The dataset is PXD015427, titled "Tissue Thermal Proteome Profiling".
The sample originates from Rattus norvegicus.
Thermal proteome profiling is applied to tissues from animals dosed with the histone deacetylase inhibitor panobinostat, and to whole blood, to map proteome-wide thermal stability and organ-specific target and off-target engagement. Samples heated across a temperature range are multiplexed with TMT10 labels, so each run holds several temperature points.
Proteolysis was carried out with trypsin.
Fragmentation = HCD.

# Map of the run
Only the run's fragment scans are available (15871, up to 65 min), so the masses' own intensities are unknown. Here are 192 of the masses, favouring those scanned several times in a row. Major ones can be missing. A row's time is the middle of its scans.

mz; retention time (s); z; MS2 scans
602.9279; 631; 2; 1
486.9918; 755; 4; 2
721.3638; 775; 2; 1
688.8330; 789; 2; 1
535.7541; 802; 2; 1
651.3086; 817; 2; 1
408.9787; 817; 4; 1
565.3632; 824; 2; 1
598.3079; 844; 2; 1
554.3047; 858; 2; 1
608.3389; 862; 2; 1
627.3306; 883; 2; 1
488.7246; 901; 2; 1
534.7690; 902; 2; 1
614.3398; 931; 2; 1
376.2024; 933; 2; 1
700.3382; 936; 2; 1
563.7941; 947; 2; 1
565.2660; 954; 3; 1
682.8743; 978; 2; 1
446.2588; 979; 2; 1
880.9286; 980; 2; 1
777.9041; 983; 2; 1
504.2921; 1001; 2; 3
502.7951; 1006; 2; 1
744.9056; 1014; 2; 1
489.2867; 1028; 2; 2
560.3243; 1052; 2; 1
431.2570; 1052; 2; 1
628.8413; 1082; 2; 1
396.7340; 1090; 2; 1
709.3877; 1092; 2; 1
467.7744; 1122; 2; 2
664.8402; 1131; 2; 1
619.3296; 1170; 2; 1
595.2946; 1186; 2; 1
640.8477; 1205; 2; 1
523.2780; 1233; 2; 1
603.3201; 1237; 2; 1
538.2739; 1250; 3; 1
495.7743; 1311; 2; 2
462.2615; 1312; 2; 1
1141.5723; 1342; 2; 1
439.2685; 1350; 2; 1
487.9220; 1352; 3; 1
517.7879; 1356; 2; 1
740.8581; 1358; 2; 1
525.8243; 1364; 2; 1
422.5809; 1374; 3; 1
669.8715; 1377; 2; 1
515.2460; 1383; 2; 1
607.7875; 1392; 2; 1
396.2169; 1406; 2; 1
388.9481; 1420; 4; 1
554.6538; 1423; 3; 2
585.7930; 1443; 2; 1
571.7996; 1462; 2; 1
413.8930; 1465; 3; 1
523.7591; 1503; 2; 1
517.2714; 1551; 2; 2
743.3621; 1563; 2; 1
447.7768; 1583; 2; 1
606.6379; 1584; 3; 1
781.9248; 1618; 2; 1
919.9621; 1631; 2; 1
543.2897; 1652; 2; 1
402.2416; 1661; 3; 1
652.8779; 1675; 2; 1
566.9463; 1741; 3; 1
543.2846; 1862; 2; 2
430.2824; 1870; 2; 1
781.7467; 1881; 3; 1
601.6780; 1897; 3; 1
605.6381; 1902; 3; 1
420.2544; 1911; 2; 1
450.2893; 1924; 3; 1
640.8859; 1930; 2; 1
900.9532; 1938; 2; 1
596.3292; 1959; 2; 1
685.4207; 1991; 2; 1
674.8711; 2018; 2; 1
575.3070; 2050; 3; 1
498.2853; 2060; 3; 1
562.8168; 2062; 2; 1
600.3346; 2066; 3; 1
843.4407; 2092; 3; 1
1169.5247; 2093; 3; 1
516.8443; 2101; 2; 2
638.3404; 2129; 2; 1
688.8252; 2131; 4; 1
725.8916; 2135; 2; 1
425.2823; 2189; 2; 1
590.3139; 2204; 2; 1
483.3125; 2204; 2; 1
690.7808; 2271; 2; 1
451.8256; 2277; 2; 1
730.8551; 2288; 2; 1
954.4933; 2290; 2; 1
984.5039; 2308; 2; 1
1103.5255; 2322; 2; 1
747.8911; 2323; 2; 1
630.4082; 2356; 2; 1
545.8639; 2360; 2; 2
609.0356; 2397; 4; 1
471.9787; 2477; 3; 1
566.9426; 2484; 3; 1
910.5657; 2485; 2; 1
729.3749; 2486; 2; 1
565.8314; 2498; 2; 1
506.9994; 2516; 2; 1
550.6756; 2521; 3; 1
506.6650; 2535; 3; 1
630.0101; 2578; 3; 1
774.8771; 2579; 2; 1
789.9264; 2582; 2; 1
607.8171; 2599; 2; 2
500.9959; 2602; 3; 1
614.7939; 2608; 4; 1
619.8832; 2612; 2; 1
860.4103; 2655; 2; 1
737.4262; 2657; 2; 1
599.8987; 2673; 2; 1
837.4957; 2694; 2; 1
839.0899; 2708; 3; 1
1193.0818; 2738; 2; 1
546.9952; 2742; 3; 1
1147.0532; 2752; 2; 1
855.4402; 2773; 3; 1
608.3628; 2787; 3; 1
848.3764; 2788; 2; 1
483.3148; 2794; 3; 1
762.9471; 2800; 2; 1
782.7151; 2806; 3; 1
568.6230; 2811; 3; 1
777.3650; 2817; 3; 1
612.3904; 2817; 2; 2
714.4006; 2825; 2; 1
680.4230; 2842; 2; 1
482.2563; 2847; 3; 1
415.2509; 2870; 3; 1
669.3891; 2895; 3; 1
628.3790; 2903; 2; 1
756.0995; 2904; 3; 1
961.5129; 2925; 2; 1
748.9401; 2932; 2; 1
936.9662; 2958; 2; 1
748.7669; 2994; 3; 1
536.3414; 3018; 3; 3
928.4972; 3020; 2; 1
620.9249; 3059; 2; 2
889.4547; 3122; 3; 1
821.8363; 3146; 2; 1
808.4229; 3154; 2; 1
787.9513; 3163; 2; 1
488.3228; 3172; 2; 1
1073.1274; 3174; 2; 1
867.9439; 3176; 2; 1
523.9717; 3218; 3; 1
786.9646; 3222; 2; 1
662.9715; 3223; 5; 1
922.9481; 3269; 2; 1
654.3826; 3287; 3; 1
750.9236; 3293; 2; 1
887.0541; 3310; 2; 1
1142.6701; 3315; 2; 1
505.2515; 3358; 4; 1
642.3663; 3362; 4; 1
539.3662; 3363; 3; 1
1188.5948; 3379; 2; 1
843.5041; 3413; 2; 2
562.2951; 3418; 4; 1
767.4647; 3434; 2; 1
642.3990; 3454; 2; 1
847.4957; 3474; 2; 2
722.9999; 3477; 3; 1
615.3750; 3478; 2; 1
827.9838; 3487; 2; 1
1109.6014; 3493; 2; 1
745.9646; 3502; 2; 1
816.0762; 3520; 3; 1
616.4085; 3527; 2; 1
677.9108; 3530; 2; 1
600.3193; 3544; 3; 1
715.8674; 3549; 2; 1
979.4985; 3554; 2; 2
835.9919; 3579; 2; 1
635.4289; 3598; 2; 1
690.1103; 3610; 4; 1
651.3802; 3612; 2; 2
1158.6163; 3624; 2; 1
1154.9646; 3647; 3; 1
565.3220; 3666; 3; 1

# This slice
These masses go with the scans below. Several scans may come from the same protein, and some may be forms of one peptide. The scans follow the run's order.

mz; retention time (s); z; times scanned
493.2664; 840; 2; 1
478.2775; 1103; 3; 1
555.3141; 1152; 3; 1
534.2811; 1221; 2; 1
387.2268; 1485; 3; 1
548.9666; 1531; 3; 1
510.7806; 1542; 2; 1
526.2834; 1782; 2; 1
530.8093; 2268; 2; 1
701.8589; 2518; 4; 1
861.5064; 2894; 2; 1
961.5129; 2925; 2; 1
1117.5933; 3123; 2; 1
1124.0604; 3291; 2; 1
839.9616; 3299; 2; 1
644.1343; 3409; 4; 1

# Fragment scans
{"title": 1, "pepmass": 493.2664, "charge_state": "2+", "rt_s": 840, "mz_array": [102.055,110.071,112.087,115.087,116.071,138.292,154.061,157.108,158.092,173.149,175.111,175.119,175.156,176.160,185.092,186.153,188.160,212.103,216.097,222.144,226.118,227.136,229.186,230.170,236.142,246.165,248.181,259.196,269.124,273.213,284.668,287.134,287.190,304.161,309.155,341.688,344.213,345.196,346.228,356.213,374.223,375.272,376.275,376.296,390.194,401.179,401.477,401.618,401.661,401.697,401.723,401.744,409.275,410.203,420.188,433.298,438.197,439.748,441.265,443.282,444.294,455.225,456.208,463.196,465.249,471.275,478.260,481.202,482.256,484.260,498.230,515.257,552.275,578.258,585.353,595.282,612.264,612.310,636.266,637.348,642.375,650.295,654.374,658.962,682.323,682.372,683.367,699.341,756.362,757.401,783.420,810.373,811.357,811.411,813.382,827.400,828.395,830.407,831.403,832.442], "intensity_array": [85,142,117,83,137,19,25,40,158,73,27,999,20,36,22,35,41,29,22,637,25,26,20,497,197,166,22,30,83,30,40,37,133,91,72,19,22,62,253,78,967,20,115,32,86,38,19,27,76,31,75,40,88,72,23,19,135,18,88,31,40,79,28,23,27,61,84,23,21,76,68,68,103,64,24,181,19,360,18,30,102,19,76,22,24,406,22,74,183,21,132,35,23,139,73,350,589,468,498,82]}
Candidate peptides:
1. [TMT6plex]-GSPPNER [fairly high, 95%]
Annotation: Imm-E at 102.055; Imm-R-NH3 at 112.087; y_1-H2O at 157.108; y_1-NH3 at 158.092; y_1 at 175.119; tag ion at 230.170; a_1 at 259.196; y_2-NH3 at 287.134; b_1 at 287.190; y_2 at 304.161; internal PPN at 309.155; a_2 at 346.228; b_2-H2O at 356.213; b_2 at 374.223; y_3-NH3 at 401.179; internal PPNE at 438.197; a_3 at 443.282; b_3 at 471.275; prec-H2O^2 at 484.260; y_4-NH3 at 498.230; y_4 at 515.257; y_5-NH3 at 595.282; y_5 at 612.310; a_5 at 654.374; b_5 at 682.372; y_6 at 699.341; a_6 at 783.420; b_6 at 811.411

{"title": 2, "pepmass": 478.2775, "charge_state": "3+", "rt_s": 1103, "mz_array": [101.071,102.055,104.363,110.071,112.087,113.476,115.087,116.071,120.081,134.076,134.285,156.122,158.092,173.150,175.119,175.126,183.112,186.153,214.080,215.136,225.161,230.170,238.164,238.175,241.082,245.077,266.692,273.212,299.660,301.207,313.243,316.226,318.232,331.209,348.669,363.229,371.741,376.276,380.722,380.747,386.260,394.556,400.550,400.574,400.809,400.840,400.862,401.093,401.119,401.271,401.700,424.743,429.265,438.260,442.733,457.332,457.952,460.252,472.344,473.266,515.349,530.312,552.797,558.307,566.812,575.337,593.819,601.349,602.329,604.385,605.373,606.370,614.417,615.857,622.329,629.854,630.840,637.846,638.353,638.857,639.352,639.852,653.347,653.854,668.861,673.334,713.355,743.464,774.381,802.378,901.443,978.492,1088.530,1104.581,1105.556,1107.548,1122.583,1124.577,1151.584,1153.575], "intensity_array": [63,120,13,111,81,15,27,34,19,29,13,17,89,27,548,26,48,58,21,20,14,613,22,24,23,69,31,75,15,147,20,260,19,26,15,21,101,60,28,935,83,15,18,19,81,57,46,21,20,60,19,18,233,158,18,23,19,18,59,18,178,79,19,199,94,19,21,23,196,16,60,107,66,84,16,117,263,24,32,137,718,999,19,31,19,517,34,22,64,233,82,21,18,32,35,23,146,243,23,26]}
Candidate peptides:
1. [TMT6plex]-AQEDEVK[TMT6plex]R [high, 99%]
Annotation: Imm-Q at 101.071; Imm-E at 102.055; Imm-R-NH3 at 112.087; y_1-NH3 at 158.092; y_1 at 175.119; tag ion at 230.170; internal ED at 245.077; y_2^2 at 266.692; a_1 at 273.212; b_1 at 301.207; y_3^2 at 316.226; y_4-H2O^2 at 371.741; y_4^2 at 380.747; a_2 at 401.271; b_2 at 429.265; y_5^2 at 438.260; internal VK[TMT6plex] at 457.332; y_2-NH3 at 515.349; a_3 at 530.312; b_3 at 558.307; y_7^2 at 566.812; y_3-NH3 at 614.417; b_7^2 at 629.854; b_4 at 673.334; y_4-NH3 at 743.464; a_5 at 774.381; b_5 at 802.378; b_6 at 901.443

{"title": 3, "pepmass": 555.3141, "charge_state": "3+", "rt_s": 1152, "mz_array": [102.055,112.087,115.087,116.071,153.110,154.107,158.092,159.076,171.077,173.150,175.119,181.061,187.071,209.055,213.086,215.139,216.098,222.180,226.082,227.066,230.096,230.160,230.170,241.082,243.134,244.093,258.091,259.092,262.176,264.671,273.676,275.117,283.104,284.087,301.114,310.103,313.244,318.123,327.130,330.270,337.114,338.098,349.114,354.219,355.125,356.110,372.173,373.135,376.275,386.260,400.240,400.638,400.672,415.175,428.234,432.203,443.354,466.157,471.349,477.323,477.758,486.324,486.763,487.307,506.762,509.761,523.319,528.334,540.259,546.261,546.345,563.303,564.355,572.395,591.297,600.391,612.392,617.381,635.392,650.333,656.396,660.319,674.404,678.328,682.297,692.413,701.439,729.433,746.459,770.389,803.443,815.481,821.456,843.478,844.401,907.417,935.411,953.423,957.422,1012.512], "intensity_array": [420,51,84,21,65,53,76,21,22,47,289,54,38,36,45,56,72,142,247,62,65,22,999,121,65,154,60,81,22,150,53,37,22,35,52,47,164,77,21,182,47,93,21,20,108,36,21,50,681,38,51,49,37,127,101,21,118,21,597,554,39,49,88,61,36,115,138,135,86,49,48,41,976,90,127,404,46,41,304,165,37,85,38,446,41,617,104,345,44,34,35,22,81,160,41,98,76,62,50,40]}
Candidate peptides:
1. K[TMT6plex]LEENEGASTK[TMT6plex] [high, 98%]
Annotation: Imm-E at 102.055; internal AS at 159.076; internal EG at 187.071; internal LE-CO at 215.139; internal GAS at 216.098; internal EN-H2O at 226.082; y_2-H2O^2 at 230.160; tag ion at 230.170; internal EE-H2O at 241.082; internal LE at 243.134; internal EN at 244.093; internal EE at 259.092; y_3-H2O^2 at 273.676; internal NEG-H2O at 283.104; internal NEG at 301.114; a_1 at 330.270; internal EEN-H2O at 355.125; internal LEE at 372.173; internal EEN at 373.135; y_1 at 376.275; a_2 at 443.354; b_2 at 471.349; y_2 at 477.323; b_6-H2O^2 at 477.758; b_6^2 at 486.763; b_7-NH3^2 at 506.762; y_3-H2O at 546.345; y_3 at 564.355; a_3 at 572.395; b_3 at 600.391; y_4-H2O at 617.381; y_4 at 635.392; y_5-H2O at 674.404; y_5 at 692.413; a_4 at 701.439; b_4 at 729.433; y_6-H2O at 803.443; a_5 at 815.481; y_6 at 821.456; b_5 at 843.478; b_7-NH3 at 1012.512

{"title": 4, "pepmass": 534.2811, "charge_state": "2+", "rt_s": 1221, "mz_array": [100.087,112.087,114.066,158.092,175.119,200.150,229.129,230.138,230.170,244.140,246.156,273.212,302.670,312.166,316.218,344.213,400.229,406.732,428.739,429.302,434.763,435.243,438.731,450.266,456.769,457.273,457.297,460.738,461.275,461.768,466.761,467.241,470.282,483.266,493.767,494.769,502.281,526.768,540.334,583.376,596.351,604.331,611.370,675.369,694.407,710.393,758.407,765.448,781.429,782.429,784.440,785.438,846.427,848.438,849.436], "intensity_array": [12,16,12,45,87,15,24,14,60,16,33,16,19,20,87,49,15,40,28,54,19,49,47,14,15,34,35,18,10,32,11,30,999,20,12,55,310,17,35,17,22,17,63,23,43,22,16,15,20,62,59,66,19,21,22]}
Candidate peptides:
1. [TMT6plex]-NLM[Oxidation]AM[Oxidation]AR [high, 99%]
Annotation: Imm-R-NH3 at 112.087; y_1-NH3 at 158.092; y_1 at 175.119; y_2-NH3 at 229.129; tag ion at 230.170; y_2 at 246.156; a_1 at 316.218; b_1 at 344.213; y_4-CH4SO at 400.229; a_2 at 429.302; b_2 at 457.297; prec-CH4SO^2 at 502.281; b_3-CH4SO at 540.334; b_3 at 604.331; b_4-CH4SO at 611.370; b_4 at 675.369; b_5-CH4SO at 758.407

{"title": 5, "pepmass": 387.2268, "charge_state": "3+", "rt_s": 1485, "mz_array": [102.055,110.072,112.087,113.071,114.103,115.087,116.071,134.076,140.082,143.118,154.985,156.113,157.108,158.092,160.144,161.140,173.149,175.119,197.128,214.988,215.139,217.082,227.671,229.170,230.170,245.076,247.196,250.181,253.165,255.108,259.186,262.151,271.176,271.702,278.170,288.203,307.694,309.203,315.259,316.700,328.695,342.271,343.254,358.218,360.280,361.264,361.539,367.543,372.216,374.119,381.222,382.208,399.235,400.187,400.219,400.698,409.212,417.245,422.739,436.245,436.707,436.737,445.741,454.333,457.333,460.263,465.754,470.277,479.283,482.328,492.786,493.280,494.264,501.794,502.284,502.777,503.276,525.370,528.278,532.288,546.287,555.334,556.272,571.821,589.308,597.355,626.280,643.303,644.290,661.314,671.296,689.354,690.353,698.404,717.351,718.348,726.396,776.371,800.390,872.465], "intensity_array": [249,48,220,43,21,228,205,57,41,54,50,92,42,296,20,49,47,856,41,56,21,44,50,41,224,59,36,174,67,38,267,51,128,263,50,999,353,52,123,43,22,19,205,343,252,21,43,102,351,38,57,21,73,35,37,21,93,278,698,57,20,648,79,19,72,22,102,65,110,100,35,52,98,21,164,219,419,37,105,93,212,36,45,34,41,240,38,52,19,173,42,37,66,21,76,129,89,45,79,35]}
Candidate peptides:
1. [TMT6plex]-LRDEELR [medium, 80%]
2. [TMT6plex]-LRDEEIR [very low, 20%]
Annotation, taking the likeliest candidate: Imm-E at 102.055; Imm-R-NH3 at 112.087; y_1-H2O at 157.108; y_1-NH3 at 158.092; y_1 at 175.119; internal DE-CO at 217.082; tag ion at 230.170; internal DE at 245.076; b_2^2 at 250.181; y_2-NH3 at 271.176; y_2 at 288.203; b_3^2 at 307.694; a_1 at 315.259; b_1 at 343.254; b_4^2 at 372.216; internal DEE at 374.119; prec-H2O^3 at 381.222; y_3-H2O at 399.235; y_3-NH3 at 400.219; y_6-NH3^2 at 400.698; y_6^2 at 409.212; y_3 at 417.245; b_5^2 at 436.737; b_2-NH3 at 482.328; b_6^2 at 493.280; y_4-H2O at 528.278; y_4 at 546.287; b_3-NH3 at 597.355; y_5-H2O at 643.303; y_5-NH3 at 644.290; y_5 at 661.314; b_4-NH3 at 726.396; y_6-NH3 at 800.390; b_5 at 872.465

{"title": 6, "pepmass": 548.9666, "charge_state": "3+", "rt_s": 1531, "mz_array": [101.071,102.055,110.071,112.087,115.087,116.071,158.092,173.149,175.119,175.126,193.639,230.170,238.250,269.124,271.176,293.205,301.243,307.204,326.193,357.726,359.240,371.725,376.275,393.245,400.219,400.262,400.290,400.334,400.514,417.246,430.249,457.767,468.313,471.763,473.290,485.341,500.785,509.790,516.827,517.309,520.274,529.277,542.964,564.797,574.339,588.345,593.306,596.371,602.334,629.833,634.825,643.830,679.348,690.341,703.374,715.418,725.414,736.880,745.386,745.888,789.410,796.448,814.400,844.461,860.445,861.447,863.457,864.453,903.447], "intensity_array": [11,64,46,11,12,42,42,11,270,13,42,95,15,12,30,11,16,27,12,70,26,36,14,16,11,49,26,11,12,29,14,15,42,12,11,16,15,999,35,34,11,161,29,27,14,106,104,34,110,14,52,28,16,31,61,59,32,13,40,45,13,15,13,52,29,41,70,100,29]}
Candidate peptides:
1. [TMT6plex]-RVQEAEDAGTALR [high, 99%]
Annotation: Imm-Q at 101.071; Imm-E at 102.055; Imm-R-NH3 at 112.087; y_1-NH3 at 158.092; y_1 at 175.119; b_1^2 at 193.639; tag ion at 230.170; y_2-NH3 at 271.176; b_3^2 at 307.204; y_3 at 359.240; b_4^2 at 371.725; b_2-NH3 at 468.313; b_6^2 at 471.763; b_2 at 485.341; y_5 at 517.309; b_7-H2O^2 at 520.274; b_7^2 at 529.277; prec-H2O^3 at 542.964; b_8^2 at 564.797; y_6 at 588.345; b_9^2 at 593.306; b_3-NH3 at 596.371; b_10-H2O^2 at 634.825; b_10^2 at 643.830; b_11^2 at 679.348; y_7 at 703.374; b_4-NH3 at 725.414; b_5-NH3 at 796.448; y_8-H2O at 814.400; y_9 at 903.447

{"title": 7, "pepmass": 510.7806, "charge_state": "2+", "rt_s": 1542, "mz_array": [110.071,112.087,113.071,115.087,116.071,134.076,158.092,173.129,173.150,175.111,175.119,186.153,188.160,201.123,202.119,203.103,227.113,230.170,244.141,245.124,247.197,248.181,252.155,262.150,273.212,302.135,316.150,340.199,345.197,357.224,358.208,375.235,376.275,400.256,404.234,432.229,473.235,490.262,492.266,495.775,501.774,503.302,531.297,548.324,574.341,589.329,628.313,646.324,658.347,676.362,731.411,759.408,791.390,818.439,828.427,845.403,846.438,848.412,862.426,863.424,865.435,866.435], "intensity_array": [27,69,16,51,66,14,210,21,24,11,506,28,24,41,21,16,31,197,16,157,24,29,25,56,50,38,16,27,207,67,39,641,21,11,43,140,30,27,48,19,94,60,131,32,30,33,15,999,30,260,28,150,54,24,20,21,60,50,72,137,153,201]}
Candidate peptides:
1. [TMT6plex]-DSVDLSR [high, 99%]
Annotation: Imm-R-NH3 at 112.087; y_1-NH3 at 158.092; internal LS-CO at 173.129; y_1 at 175.119; internal LS at 201.123; tag ion at 230.170; y_2-H2O at 244.141; y_2-NH3 at 245.124; y_2 at 262.150; internal SVD at 302.135; internal DLS at 316.150; b_1 at 345.197; y_3-H2O at 357.224; y_3-NH3 at 358.208; y_3 at 375.235; a_2 at 404.234; b_2 at 432.229; y_4-NH3 at 473.235; y_4 at 490.262; prec-H2O^2 at 501.774; a_3 at 503.302; b_3 at 531.297; y_5 at 589.329; b_4-H2O at 628.313; b_4 at 646.324; y_6-H2O at 658.347; y_6 at 676.362; a_5 at 731.411; b_5 at 759.408; a_6 at 818.439; b_6-H2O at 828.427; b_6 at 846.438

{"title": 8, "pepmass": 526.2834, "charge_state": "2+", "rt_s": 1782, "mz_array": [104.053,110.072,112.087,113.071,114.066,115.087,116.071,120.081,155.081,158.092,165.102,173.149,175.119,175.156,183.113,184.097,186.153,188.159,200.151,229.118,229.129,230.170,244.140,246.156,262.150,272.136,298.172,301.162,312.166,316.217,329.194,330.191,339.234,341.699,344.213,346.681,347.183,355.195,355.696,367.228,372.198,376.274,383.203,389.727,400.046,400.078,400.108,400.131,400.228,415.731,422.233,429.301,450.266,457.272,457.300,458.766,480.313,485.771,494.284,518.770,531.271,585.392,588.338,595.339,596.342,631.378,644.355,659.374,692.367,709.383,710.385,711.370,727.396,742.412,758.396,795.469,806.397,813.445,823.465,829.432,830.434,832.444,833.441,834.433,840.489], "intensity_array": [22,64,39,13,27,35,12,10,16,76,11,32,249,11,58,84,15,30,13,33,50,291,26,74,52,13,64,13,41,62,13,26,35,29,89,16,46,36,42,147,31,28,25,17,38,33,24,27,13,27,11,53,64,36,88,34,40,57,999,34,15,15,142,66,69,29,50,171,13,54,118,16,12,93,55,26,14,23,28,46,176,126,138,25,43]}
Compared with scan 4, this peptide measures about 16.00 Da lighter. The peaks in common include that scan's b_1, b_2, y_1 and y_2. Shifted by that mass: scan 4's b_3 to 588.338, b_4 to 659.374.
Candidate peptides:
1. [TMT6plex]-NLMAM[Oxidation]AR [high, 98%]
Annotation: Imm-M at 104.053; Imm-R-NH3 at 112.087; y_1-NH3 at 158.092; y_1 at 175.119; y_2-NH3 at 229.129; tag ion at 230.170; y_2 at 246.156; a_1 at 316.217; y_3-CH4SO at 329.194; b_1 at 344.213; y_4-CH4SO at 400.228; a_2 at 429.301; b_2 at 457.300; prec-CH4SO^2 at 494.284; y_5-CH4SO at 531.271; b_3 at 588.338; a_4 at 631.378; y_6-CH4SO at 644.355; b_4 at 659.374; b_5-CH4SO at 742.412; b_6-CH4SO at 813.445

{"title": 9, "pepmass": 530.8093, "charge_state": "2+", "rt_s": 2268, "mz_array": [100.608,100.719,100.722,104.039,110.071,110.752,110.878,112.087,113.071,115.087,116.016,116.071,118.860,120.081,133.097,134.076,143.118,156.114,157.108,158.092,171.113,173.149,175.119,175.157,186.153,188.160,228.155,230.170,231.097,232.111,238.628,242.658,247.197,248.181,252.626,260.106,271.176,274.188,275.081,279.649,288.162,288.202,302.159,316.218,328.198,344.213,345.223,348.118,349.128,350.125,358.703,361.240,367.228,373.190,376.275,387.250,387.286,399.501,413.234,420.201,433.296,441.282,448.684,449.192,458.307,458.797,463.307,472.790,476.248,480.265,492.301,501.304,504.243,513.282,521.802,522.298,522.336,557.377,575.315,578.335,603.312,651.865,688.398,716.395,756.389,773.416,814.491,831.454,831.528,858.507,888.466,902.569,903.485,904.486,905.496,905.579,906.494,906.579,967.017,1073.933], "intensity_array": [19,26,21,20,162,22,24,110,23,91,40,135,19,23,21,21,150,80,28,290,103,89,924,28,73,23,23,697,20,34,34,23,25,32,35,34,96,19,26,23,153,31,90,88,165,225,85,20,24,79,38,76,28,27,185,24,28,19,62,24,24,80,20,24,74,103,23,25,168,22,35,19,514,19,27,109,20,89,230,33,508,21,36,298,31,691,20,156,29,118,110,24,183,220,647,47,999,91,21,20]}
Candidate peptides:
1. [TMT6plex]-NC[Carbamidomethyl]VLGLR [high, 99%]
Annotation: Imm-R-NH3 at 112.087; internal LG-CO at 143.118; y_1-H2O at 157.108; y_1-NH3 at 158.092; internal LG at 171.113; y_1 at 175.119; tag ion at 230.170; internal C[Carbamidomethyl]V-CO at 232.111; internal C[Carbamidomethyl]V at 260.106; y_2-NH3 at 271.176; y_2 at 288.202; a_1 at 316.218; y_3-NH3 at 328.198; b_1 at 344.213; y_3 at 345.223; internal C[Carbamidomethyl]VL at 373.190; y_4-NH3 at 441.282; y_4 at 458.307; a_2 at 476.248; b_2 at 504.243; prec-H2O^2 at 521.802; prec-NH3^2 at 522.298; y_5 at 557.377; a_3 at 575.315; b_3 at 603.312; a_4 at 688.398; b_4 at 716.395; b_5-NH3 at 756.389; b_5 at 773.416

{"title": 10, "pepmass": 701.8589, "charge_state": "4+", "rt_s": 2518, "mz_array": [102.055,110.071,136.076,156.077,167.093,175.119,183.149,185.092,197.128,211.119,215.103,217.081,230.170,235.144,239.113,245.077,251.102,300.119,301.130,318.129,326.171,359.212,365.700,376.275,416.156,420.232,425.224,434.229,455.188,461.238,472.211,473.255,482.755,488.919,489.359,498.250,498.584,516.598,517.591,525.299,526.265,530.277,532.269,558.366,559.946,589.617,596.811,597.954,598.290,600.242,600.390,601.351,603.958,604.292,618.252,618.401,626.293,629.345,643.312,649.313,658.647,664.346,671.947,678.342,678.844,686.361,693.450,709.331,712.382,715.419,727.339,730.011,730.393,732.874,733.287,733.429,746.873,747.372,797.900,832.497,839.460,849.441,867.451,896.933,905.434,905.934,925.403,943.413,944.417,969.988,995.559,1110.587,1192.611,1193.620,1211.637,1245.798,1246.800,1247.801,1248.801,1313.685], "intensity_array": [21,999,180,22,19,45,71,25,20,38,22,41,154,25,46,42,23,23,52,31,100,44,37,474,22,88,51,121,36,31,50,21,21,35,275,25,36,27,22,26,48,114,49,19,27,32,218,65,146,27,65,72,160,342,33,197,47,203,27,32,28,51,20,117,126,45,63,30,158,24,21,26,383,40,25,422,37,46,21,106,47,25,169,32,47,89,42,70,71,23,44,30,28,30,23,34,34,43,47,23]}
Candidate peptides:
1. [TMT6plex]-ENGVTHPIDYHTTDYVDEIK[TMT6plex] [high, 99%]
Annotation: Imm-E at 102.055; Imm-H at 110.071; Imm-Y at 136.076; internal TH-CO at 211.119; internal VD at 215.103; internal TD at 217.081; tag ion at 230.170; internal TH at 239.113; internal DE at 245.077; internal TTD-H2O at 300.119; internal YH at 301.130; internal TTD at 318.129; internal PID at 326.171; b_1 at 359.212; y_1 at 376.275; internal DYH at 416.156; b_6-H2O^2 at 425.224; b_6^2 at 434.229; internal HTTD at 455.188; b_2 at 473.255; b_7^2 at 482.755; y_2 at 489.359; b_11^3 at 498.250; b_11^3 isotope at 498.584; b_3 at 530.277; b_9^2 at 596.811; y_3-H2O at 600.390; a_4 at 601.351; b_14^3 at 603.958; b_14^3 isotope at 604.292; y_3 at 618.401; internal PIDYH at 626.293; b_4 at 629.345; b_10^2 at 678.342; b_10^2 isotope at 678.844; b_5-H2O at 712.382; y_4-H2O at 715.419; internal PIDYHT at 727.339; b_5 at 730.393; y_4 at 733.429; b_11^2 at 746.873; b_11^2 isotope at 747.372; y_11-H2O^2 at 797.900; y_5 at 832.497; a_6 at 839.460; b_6-H2O at 849.441; b_6 at 867.451; b_14^2 at 905.434; b_14^2 isotope at 905.934; y_6 at 995.559; y_7 at 1110.587; b_9 at 1192.611; y_8-H2O at 1193.620; y_8 at 1211.637

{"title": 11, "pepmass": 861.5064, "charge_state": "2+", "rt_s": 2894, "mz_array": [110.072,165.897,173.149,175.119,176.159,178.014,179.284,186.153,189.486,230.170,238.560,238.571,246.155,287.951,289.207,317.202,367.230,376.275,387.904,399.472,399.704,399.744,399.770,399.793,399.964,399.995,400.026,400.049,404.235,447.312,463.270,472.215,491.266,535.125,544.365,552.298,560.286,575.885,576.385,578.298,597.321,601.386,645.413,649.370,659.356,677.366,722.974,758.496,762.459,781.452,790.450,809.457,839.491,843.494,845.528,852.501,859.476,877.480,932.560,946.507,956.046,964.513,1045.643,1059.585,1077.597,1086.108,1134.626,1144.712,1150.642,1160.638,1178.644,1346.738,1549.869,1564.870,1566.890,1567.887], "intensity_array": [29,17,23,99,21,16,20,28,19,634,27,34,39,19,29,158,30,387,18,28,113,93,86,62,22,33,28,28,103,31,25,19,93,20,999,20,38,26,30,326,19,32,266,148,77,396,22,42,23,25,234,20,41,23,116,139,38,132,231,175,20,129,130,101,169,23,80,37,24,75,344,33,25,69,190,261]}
Candidate peptides:
1. [TMT6plex]-SSSSVLSSLTPAK[TMT6plex] [high, 99%]
Annotation: tag ion at 230.170; a_1 at 289.207; b_1 at 317.202; y_1 at 376.275; b_2 at 404.235; y_2 at 447.312; a_3 at 463.270; b_3 at 491.266; y_3 at 544.365; b_4-H2O at 560.286; b_4 at 578.298; y_4 at 645.413; a_5 at 649.370; b_5-H2O at 659.356; b_5 at 677.366; y_5 at 758.496; a_6 at 762.459; b_6 at 790.450; y_6 at 845.528; prec-H2O^2 at 852.501; b_7-H2O at 859.476; b_7 at 877.480; y_7 at 932.560; b_8-H2O at 946.507; b_8 at 964.513; y_8 at 1045.643; b_9-H2O at 1059.585; b_9 at 1077.597; y_9 at 1144.712; a_10 at 1150.642; b_10-H2O at 1160.638; b_10 at 1178.644; b_12 at 1346.738

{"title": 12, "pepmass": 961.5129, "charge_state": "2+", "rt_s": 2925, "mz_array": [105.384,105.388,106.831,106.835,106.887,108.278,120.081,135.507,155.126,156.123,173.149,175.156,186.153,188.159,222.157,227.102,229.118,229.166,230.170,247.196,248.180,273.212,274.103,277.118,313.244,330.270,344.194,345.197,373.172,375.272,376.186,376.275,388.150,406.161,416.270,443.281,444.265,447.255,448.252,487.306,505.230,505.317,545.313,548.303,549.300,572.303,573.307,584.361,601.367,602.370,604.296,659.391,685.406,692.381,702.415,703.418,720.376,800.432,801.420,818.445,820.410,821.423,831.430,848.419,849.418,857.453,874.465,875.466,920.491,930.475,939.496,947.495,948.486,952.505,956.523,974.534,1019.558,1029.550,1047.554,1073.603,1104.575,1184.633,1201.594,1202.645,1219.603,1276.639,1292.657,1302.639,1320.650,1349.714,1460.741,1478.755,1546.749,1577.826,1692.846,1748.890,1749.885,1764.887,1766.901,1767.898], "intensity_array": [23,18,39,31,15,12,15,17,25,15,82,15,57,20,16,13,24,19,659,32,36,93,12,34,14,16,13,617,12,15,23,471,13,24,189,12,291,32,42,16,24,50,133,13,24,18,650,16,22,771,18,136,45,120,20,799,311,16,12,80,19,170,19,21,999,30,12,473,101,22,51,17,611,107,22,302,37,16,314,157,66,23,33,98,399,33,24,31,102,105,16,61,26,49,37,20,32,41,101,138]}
Candidate peptides:
1. [TMT6plex]-DVEFEVVGDTPEK[TMT6plex] [high, 99%]
Annotation: Imm-F at 120.081; internal PE at 227.102; internal VE at 229.118; tag ion at 230.170; internal GDT at 274.103; internal EF at 277.118; b_1 at 345.197; internal VGDT at 373.172; internal VEF at 376.186; y_1 at 376.275; internal EFE-H2O at 388.150; internal EFE at 406.161; a_2 at 416.270; b_2 at 444.265; y_2-H2O at 487.306; internal VEFE at 505.230; y_2 at 505.317; a_3 at 545.313; b_3 at 573.307; y_3-H2O at 584.361; y_3 at 602.370; y_4-H2O at 685.406; a_4 at 692.381; y_4 at 703.418; b_4 at 720.376; y_5-H2O at 800.432; y_5-NH3 at 801.420; y_5 at 818.445; a_5 at 821.423; b_5 at 849.418; y_6-H2O at 857.453; y_6 at 875.466; a_6 at 920.491; b_6-H2O at 930.475; b_6 at 948.486; prec-H2O^2 at 952.505; y_7-H2O at 956.523; y_7 at 974.534; a_7 at 1019.558; b_7-H2O at 1029.550; b_7 at 1047.554; y_8 at 1073.603; b_8 at 1104.575; y_9-H2O at 1184.633; b_9-H2O at 1201.594; y_9 at 1202.645; b_9 at 1219.603; a_10 at 1292.657; b_10-H2O at 1302.639; b_10 at 1320.650; y_10 at 1349.714; y_11-H2O at 1460.741; y_11 at 1478.755; b_12 at 1546.749; y_12 at 1577.826

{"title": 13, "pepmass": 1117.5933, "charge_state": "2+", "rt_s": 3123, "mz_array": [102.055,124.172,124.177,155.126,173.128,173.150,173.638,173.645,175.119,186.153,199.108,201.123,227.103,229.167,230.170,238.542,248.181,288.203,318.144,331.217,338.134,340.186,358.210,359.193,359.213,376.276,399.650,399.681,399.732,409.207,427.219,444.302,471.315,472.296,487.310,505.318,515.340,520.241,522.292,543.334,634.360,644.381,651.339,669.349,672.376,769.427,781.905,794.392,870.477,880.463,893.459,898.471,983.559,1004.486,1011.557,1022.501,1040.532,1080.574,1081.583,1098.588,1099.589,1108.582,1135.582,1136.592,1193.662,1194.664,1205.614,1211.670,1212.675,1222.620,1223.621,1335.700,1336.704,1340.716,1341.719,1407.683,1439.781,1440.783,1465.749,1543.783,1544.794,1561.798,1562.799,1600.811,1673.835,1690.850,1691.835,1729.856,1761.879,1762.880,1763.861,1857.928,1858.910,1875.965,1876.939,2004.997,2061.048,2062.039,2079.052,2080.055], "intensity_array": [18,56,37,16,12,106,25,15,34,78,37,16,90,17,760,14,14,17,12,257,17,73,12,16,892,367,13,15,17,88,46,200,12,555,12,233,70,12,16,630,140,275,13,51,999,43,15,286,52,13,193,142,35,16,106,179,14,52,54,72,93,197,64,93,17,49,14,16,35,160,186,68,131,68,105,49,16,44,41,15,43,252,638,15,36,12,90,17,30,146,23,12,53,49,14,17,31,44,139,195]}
Candidate peptides:
1. [TMT6plex]-EIAEPELSIEVC[Carbamidomethyl]EEK[TMT6plex] at M+1 [high, 99%]
Annotation: Imm-E at 102.055; internal LS-CO at 173.128; internal EP-CO at 199.108; internal LS at 201.123; internal EP at 227.103; tag ion at 230.170; a_1 at 331.217; internal PEL at 340.186; b_1 at 359.213; y_1 at 376.276; internal PELS at 427.219; a_2 at 444.302; b_2 at 472.296; y_2-H2O at 487.310; y_2 at 505.318; a_3 at 515.340; b_3 at 543.334; y_3 at 634.360; a_4 at 644.381; internal PELSIE at 669.349; b_4 at 672.376; b_5 at 769.427; y_4 at 794.392; a_6 at 870.477; b_6-H2O at 880.463; y_5 at 893.459; b_6 at 898.471; a_7 at 983.559; y_6-H2O at 1004.486; b_7 at 1011.557; y_6 at 1022.501; b_8-H2O at 1080.574; b_8-H2O isotope at 1081.583; b_8 at 1098.588; b_8 isotope at 1099.589; prec-NH3^2 at 1108.582; y_7 at 1135.582; y_7 isotope at 1136.592; b_9-H2O at 1193.662; b_9-H2O isotope at 1194.664; b_9 at 1211.670; b_9 isotope at 1212.675; y_8 at 1222.620; y_8 isotope at 1223.621; y_9 at 1335.700; y_9 isotope at 1336.704; b_10 at 1340.716; b_10 isotope at 1341.719; b_11 at 1439.781; b_11 isotope at 1440.783; y_11-H2O at 1543.783; y_11-H2O isotope at 1544.794; y_11 at 1561.798; y_11 isotope at 1562.799; y_12 at 1690.850; y_13 at 1761.879; y_13 isotope at 1762.880

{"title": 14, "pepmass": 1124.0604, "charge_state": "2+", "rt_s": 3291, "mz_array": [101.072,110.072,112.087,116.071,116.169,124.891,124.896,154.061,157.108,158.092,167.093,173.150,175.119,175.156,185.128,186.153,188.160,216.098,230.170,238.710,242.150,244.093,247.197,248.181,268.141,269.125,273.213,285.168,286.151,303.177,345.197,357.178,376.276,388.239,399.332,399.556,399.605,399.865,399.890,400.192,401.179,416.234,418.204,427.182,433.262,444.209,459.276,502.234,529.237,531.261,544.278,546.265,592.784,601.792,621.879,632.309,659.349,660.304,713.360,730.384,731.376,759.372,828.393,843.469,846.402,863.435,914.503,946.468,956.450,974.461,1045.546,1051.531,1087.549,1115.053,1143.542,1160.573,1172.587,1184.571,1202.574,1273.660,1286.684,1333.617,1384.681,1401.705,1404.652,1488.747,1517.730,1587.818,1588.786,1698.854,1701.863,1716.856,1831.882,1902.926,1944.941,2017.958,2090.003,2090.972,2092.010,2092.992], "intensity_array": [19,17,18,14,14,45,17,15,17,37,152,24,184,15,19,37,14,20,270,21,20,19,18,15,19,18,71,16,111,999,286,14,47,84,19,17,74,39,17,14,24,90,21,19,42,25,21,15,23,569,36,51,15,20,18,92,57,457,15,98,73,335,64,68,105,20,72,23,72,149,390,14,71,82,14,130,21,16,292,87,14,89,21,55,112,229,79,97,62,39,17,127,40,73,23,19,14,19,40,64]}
Candidate peptides:
1. [TMT6plex]-DADEVSQLDMALALQDQR [high, 99%]
Annotation: Imm-Q at 101.072; Imm-R-NH3 at 112.087; y_1-H2O at 157.108; y_1-NH3 at 158.092; y_1 at 175.119; internal AL at 185.128; internal SQ at 216.098; tag ion at 230.170; internal QL at 242.150; internal QD at 244.093; y_2-H2O at 285.168; y_2-NH3 at 286.151; y_2 at 303.177; b_1 at 345.197; internal QLD at 357.178; a_2 at 388.239; y_3-H2O at 400.192; y_3-NH3 at 401.179; b_2 at 416.234; y_3 at 418.204; internal EVSQ at 444.209; y_4-NH3 at 529.237; b_3 at 531.261; y_4 at 546.265; a_4 at 632.309; y_5 at 659.349; b_4 at 660.304; y_6-NH3 at 713.360; y_6 at 730.384; a_5 at 731.376; b_5 at 759.372; b_6-H2O at 828.393; y_7 at 843.469; b_6 at 846.402; y_8 at 914.503; a_7 at 946.468; b_7-H2O at 956.450; b_7 at 974.461; y_9 at 1045.546; b_8 at 1087.549; prec-H2O^2 at 1115.053; y_10-NH3 at 1143.542; y_10 at 1160.573; b_9-H2O at 1184.571; b_9 at 1202.574; y_11 at 1273.660; b_10 at 1333.617; y_12-NH3 at 1384.681; y_12 at 1401.705; b_11 at 1404.652; y_13 at 1488.747; b_12 at 1517.730; y_14 at 1587.818; b_13 at 1588.786; y_15-H2O at 1698.854; b_14 at 1701.863; y_15 at 1716.856; y_16 at 1831.882; y_17 at 1902.926; b_16 at 1944.941

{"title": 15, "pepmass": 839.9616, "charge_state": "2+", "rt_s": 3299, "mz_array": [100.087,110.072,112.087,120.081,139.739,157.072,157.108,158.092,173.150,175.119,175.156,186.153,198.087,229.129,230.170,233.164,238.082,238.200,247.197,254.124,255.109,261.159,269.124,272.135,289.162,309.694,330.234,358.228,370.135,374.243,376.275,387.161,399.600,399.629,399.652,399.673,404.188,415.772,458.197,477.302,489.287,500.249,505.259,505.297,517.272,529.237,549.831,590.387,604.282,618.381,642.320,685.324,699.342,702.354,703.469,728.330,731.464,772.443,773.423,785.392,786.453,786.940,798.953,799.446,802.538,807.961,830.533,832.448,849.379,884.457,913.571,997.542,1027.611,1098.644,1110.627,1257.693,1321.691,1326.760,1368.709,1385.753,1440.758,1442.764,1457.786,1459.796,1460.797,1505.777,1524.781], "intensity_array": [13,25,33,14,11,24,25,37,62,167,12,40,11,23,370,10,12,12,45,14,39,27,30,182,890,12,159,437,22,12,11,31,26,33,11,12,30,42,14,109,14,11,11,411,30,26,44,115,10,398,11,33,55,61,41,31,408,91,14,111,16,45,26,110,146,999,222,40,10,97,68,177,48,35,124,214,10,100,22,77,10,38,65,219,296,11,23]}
Candidate peptides:
1. [TMT6plex]-QFILVM[Oxidation]NALDNR [high, 99%]
Annotation: Imm-R-NH3 at 112.087; Imm-F at 120.081; y_1-H2O at 157.108; y_1-NH3 at 158.092; y_1 at 175.119; tag ion at 230.170; internal FI-CO at 233.164; internal FI at 261.159; y_2-NH3 at 272.135; y_2 at 289.162; a_1 at 330.234; b_1 at 358.228; internal FIL at 374.243; y_3-NH3 at 387.161; y_3 at 404.188; a_2 at 477.302; y_4-NH3 at 500.249; b_2 at 505.297; y_4 at 517.272; a_3 at 590.387; b_3 at 618.381; y_6-NH3 at 685.324; y_6 at 702.354; a_4 at 703.469; b_4 at 731.464; y_7-CH4SO at 785.392; a_5 at 802.538; prec-CH4SO^2 at 807.961; b_5 at 830.533; y_8-CH4SO at 884.457; b_6-CH4SO at 913.571; y_9-CH4SO at 997.542; b_7-CH4SO at 1027.611; b_8-CH4SO at 1098.644; y_10-CH4SO at 1110.627; y_11-CH4SO at 1257.693; y_11 at 1321.691; b_10-CH4SO at 1326.760

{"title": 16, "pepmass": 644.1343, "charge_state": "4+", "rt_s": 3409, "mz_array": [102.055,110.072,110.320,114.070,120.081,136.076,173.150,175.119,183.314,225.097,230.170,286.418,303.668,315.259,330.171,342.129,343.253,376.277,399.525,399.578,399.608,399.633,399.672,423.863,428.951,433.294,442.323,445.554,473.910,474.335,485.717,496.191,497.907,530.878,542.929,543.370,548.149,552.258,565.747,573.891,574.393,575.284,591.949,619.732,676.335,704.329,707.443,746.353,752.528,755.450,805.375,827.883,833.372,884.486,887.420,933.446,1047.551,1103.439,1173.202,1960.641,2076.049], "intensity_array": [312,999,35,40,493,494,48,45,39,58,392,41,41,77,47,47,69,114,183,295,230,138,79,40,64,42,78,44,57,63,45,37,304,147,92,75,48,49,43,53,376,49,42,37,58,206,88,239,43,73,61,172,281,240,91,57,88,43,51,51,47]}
Candidate peptides:
1. [TMT6plex]-LVTPDEYLEHSLTLK[TMT6plex]K[TMT6plex] [high, 99%]
Annotation: Imm-E at 102.055; Imm-H at 110.072; Imm-Y at 136.076; tag ion at 230.170; a_1 at 315.259; internal PDE at 342.129; b_1 at 343.253; y_1 at 376.277; y_7^3 at 428.951; b_2 at 442.323; y_4^2 at 474.335; y_5^2 at 530.878; b_3 at 543.370; y_6^2 at 574.393; y_8^2 at 707.443; b_5 at 755.450; b_6 at 884.486; b_7 at 1047.551

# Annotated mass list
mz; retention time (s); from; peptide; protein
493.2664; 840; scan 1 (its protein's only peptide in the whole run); [TMT6plex]-GSPPNER; Podxl (rests on one peptide)
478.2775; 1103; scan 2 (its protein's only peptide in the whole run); [TMT6plex]-AQEDEVK[TMT6plex]R; Scfd1 (rests on one peptide)
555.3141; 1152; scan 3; K[TMT6plex]LEENEGASTK[TMT6plex]; Uba2
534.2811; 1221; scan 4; [TMT6plex]-NLM[Oxidation]AM[Oxidation]AR; Vat1
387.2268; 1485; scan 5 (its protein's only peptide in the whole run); [TMT6plex]-LRDEELR (I or L uncertain); Myo10 (or a close relative) (rests on one peptide)
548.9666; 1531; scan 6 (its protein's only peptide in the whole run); [TMT6plex]-RVQEAEDAGTALR; Acap1 (rests on one peptide)
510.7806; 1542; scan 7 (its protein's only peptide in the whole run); [TMT6plex]-DSVDLSR; Ascc2 (rests on one peptide)
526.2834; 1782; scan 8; [TMT6plex]-NLMAM[Oxidation]AR; Vat1
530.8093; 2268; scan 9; [TMT6plex]-NC[Carbamidomethyl]VLGLR; Fbxo30
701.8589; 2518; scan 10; [TMT6plex]-ENGVTHPIDYHTTDYVDEIK[TMT6plex]; Vat1
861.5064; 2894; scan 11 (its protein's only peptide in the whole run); [TMT6plex]-SSSSVLSSLTPAK[TMT6plex]; Mta1 (rests on one peptide)
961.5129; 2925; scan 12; [TMT6plex]-DVEFEVVGDTPEK[TMT6plex]; Uba2
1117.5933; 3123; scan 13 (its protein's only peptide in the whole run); [TMT6plex]-EIAEPELSIEVC[Carbamidomethyl]EEK[TMT6plex] at M+1; Ckap5 (rests on one peptide)
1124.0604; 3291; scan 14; [TMT6plex]-DADEVSQLDMALALQDQR; Fbxo30
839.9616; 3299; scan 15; [TMT6plex]-QFILVM[Oxidation]NALDNR; Uba2
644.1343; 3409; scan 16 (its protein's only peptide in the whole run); [TMT6plex]-LVTPDEYLEHSLTLK[TMT6plex]K[TMT6plex]; Gbp2 (rests on one peptide)

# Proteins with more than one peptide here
- Scans 3, 12 and 15: 3 peptides of SUMO-activating enzyme subunit 2 (Uba2, B1WC32). These scans cover residues 108-119, 540-552 and 612-622 of its 639 residues.
- Scans 4, 8 and 10: 2 peptides of Synaptic vesicle membrane protein VAT-1 homolog (Vat1, Q3MIE4). These scans cover residues 242-261 and 308-314 of its 404 residues.
- Scans 9 and 14: 2 peptides of F-box only protein 30 (Fbxo30, Q5XI67). These scans cover residues 114-131 and 600-606 of its 742 residues.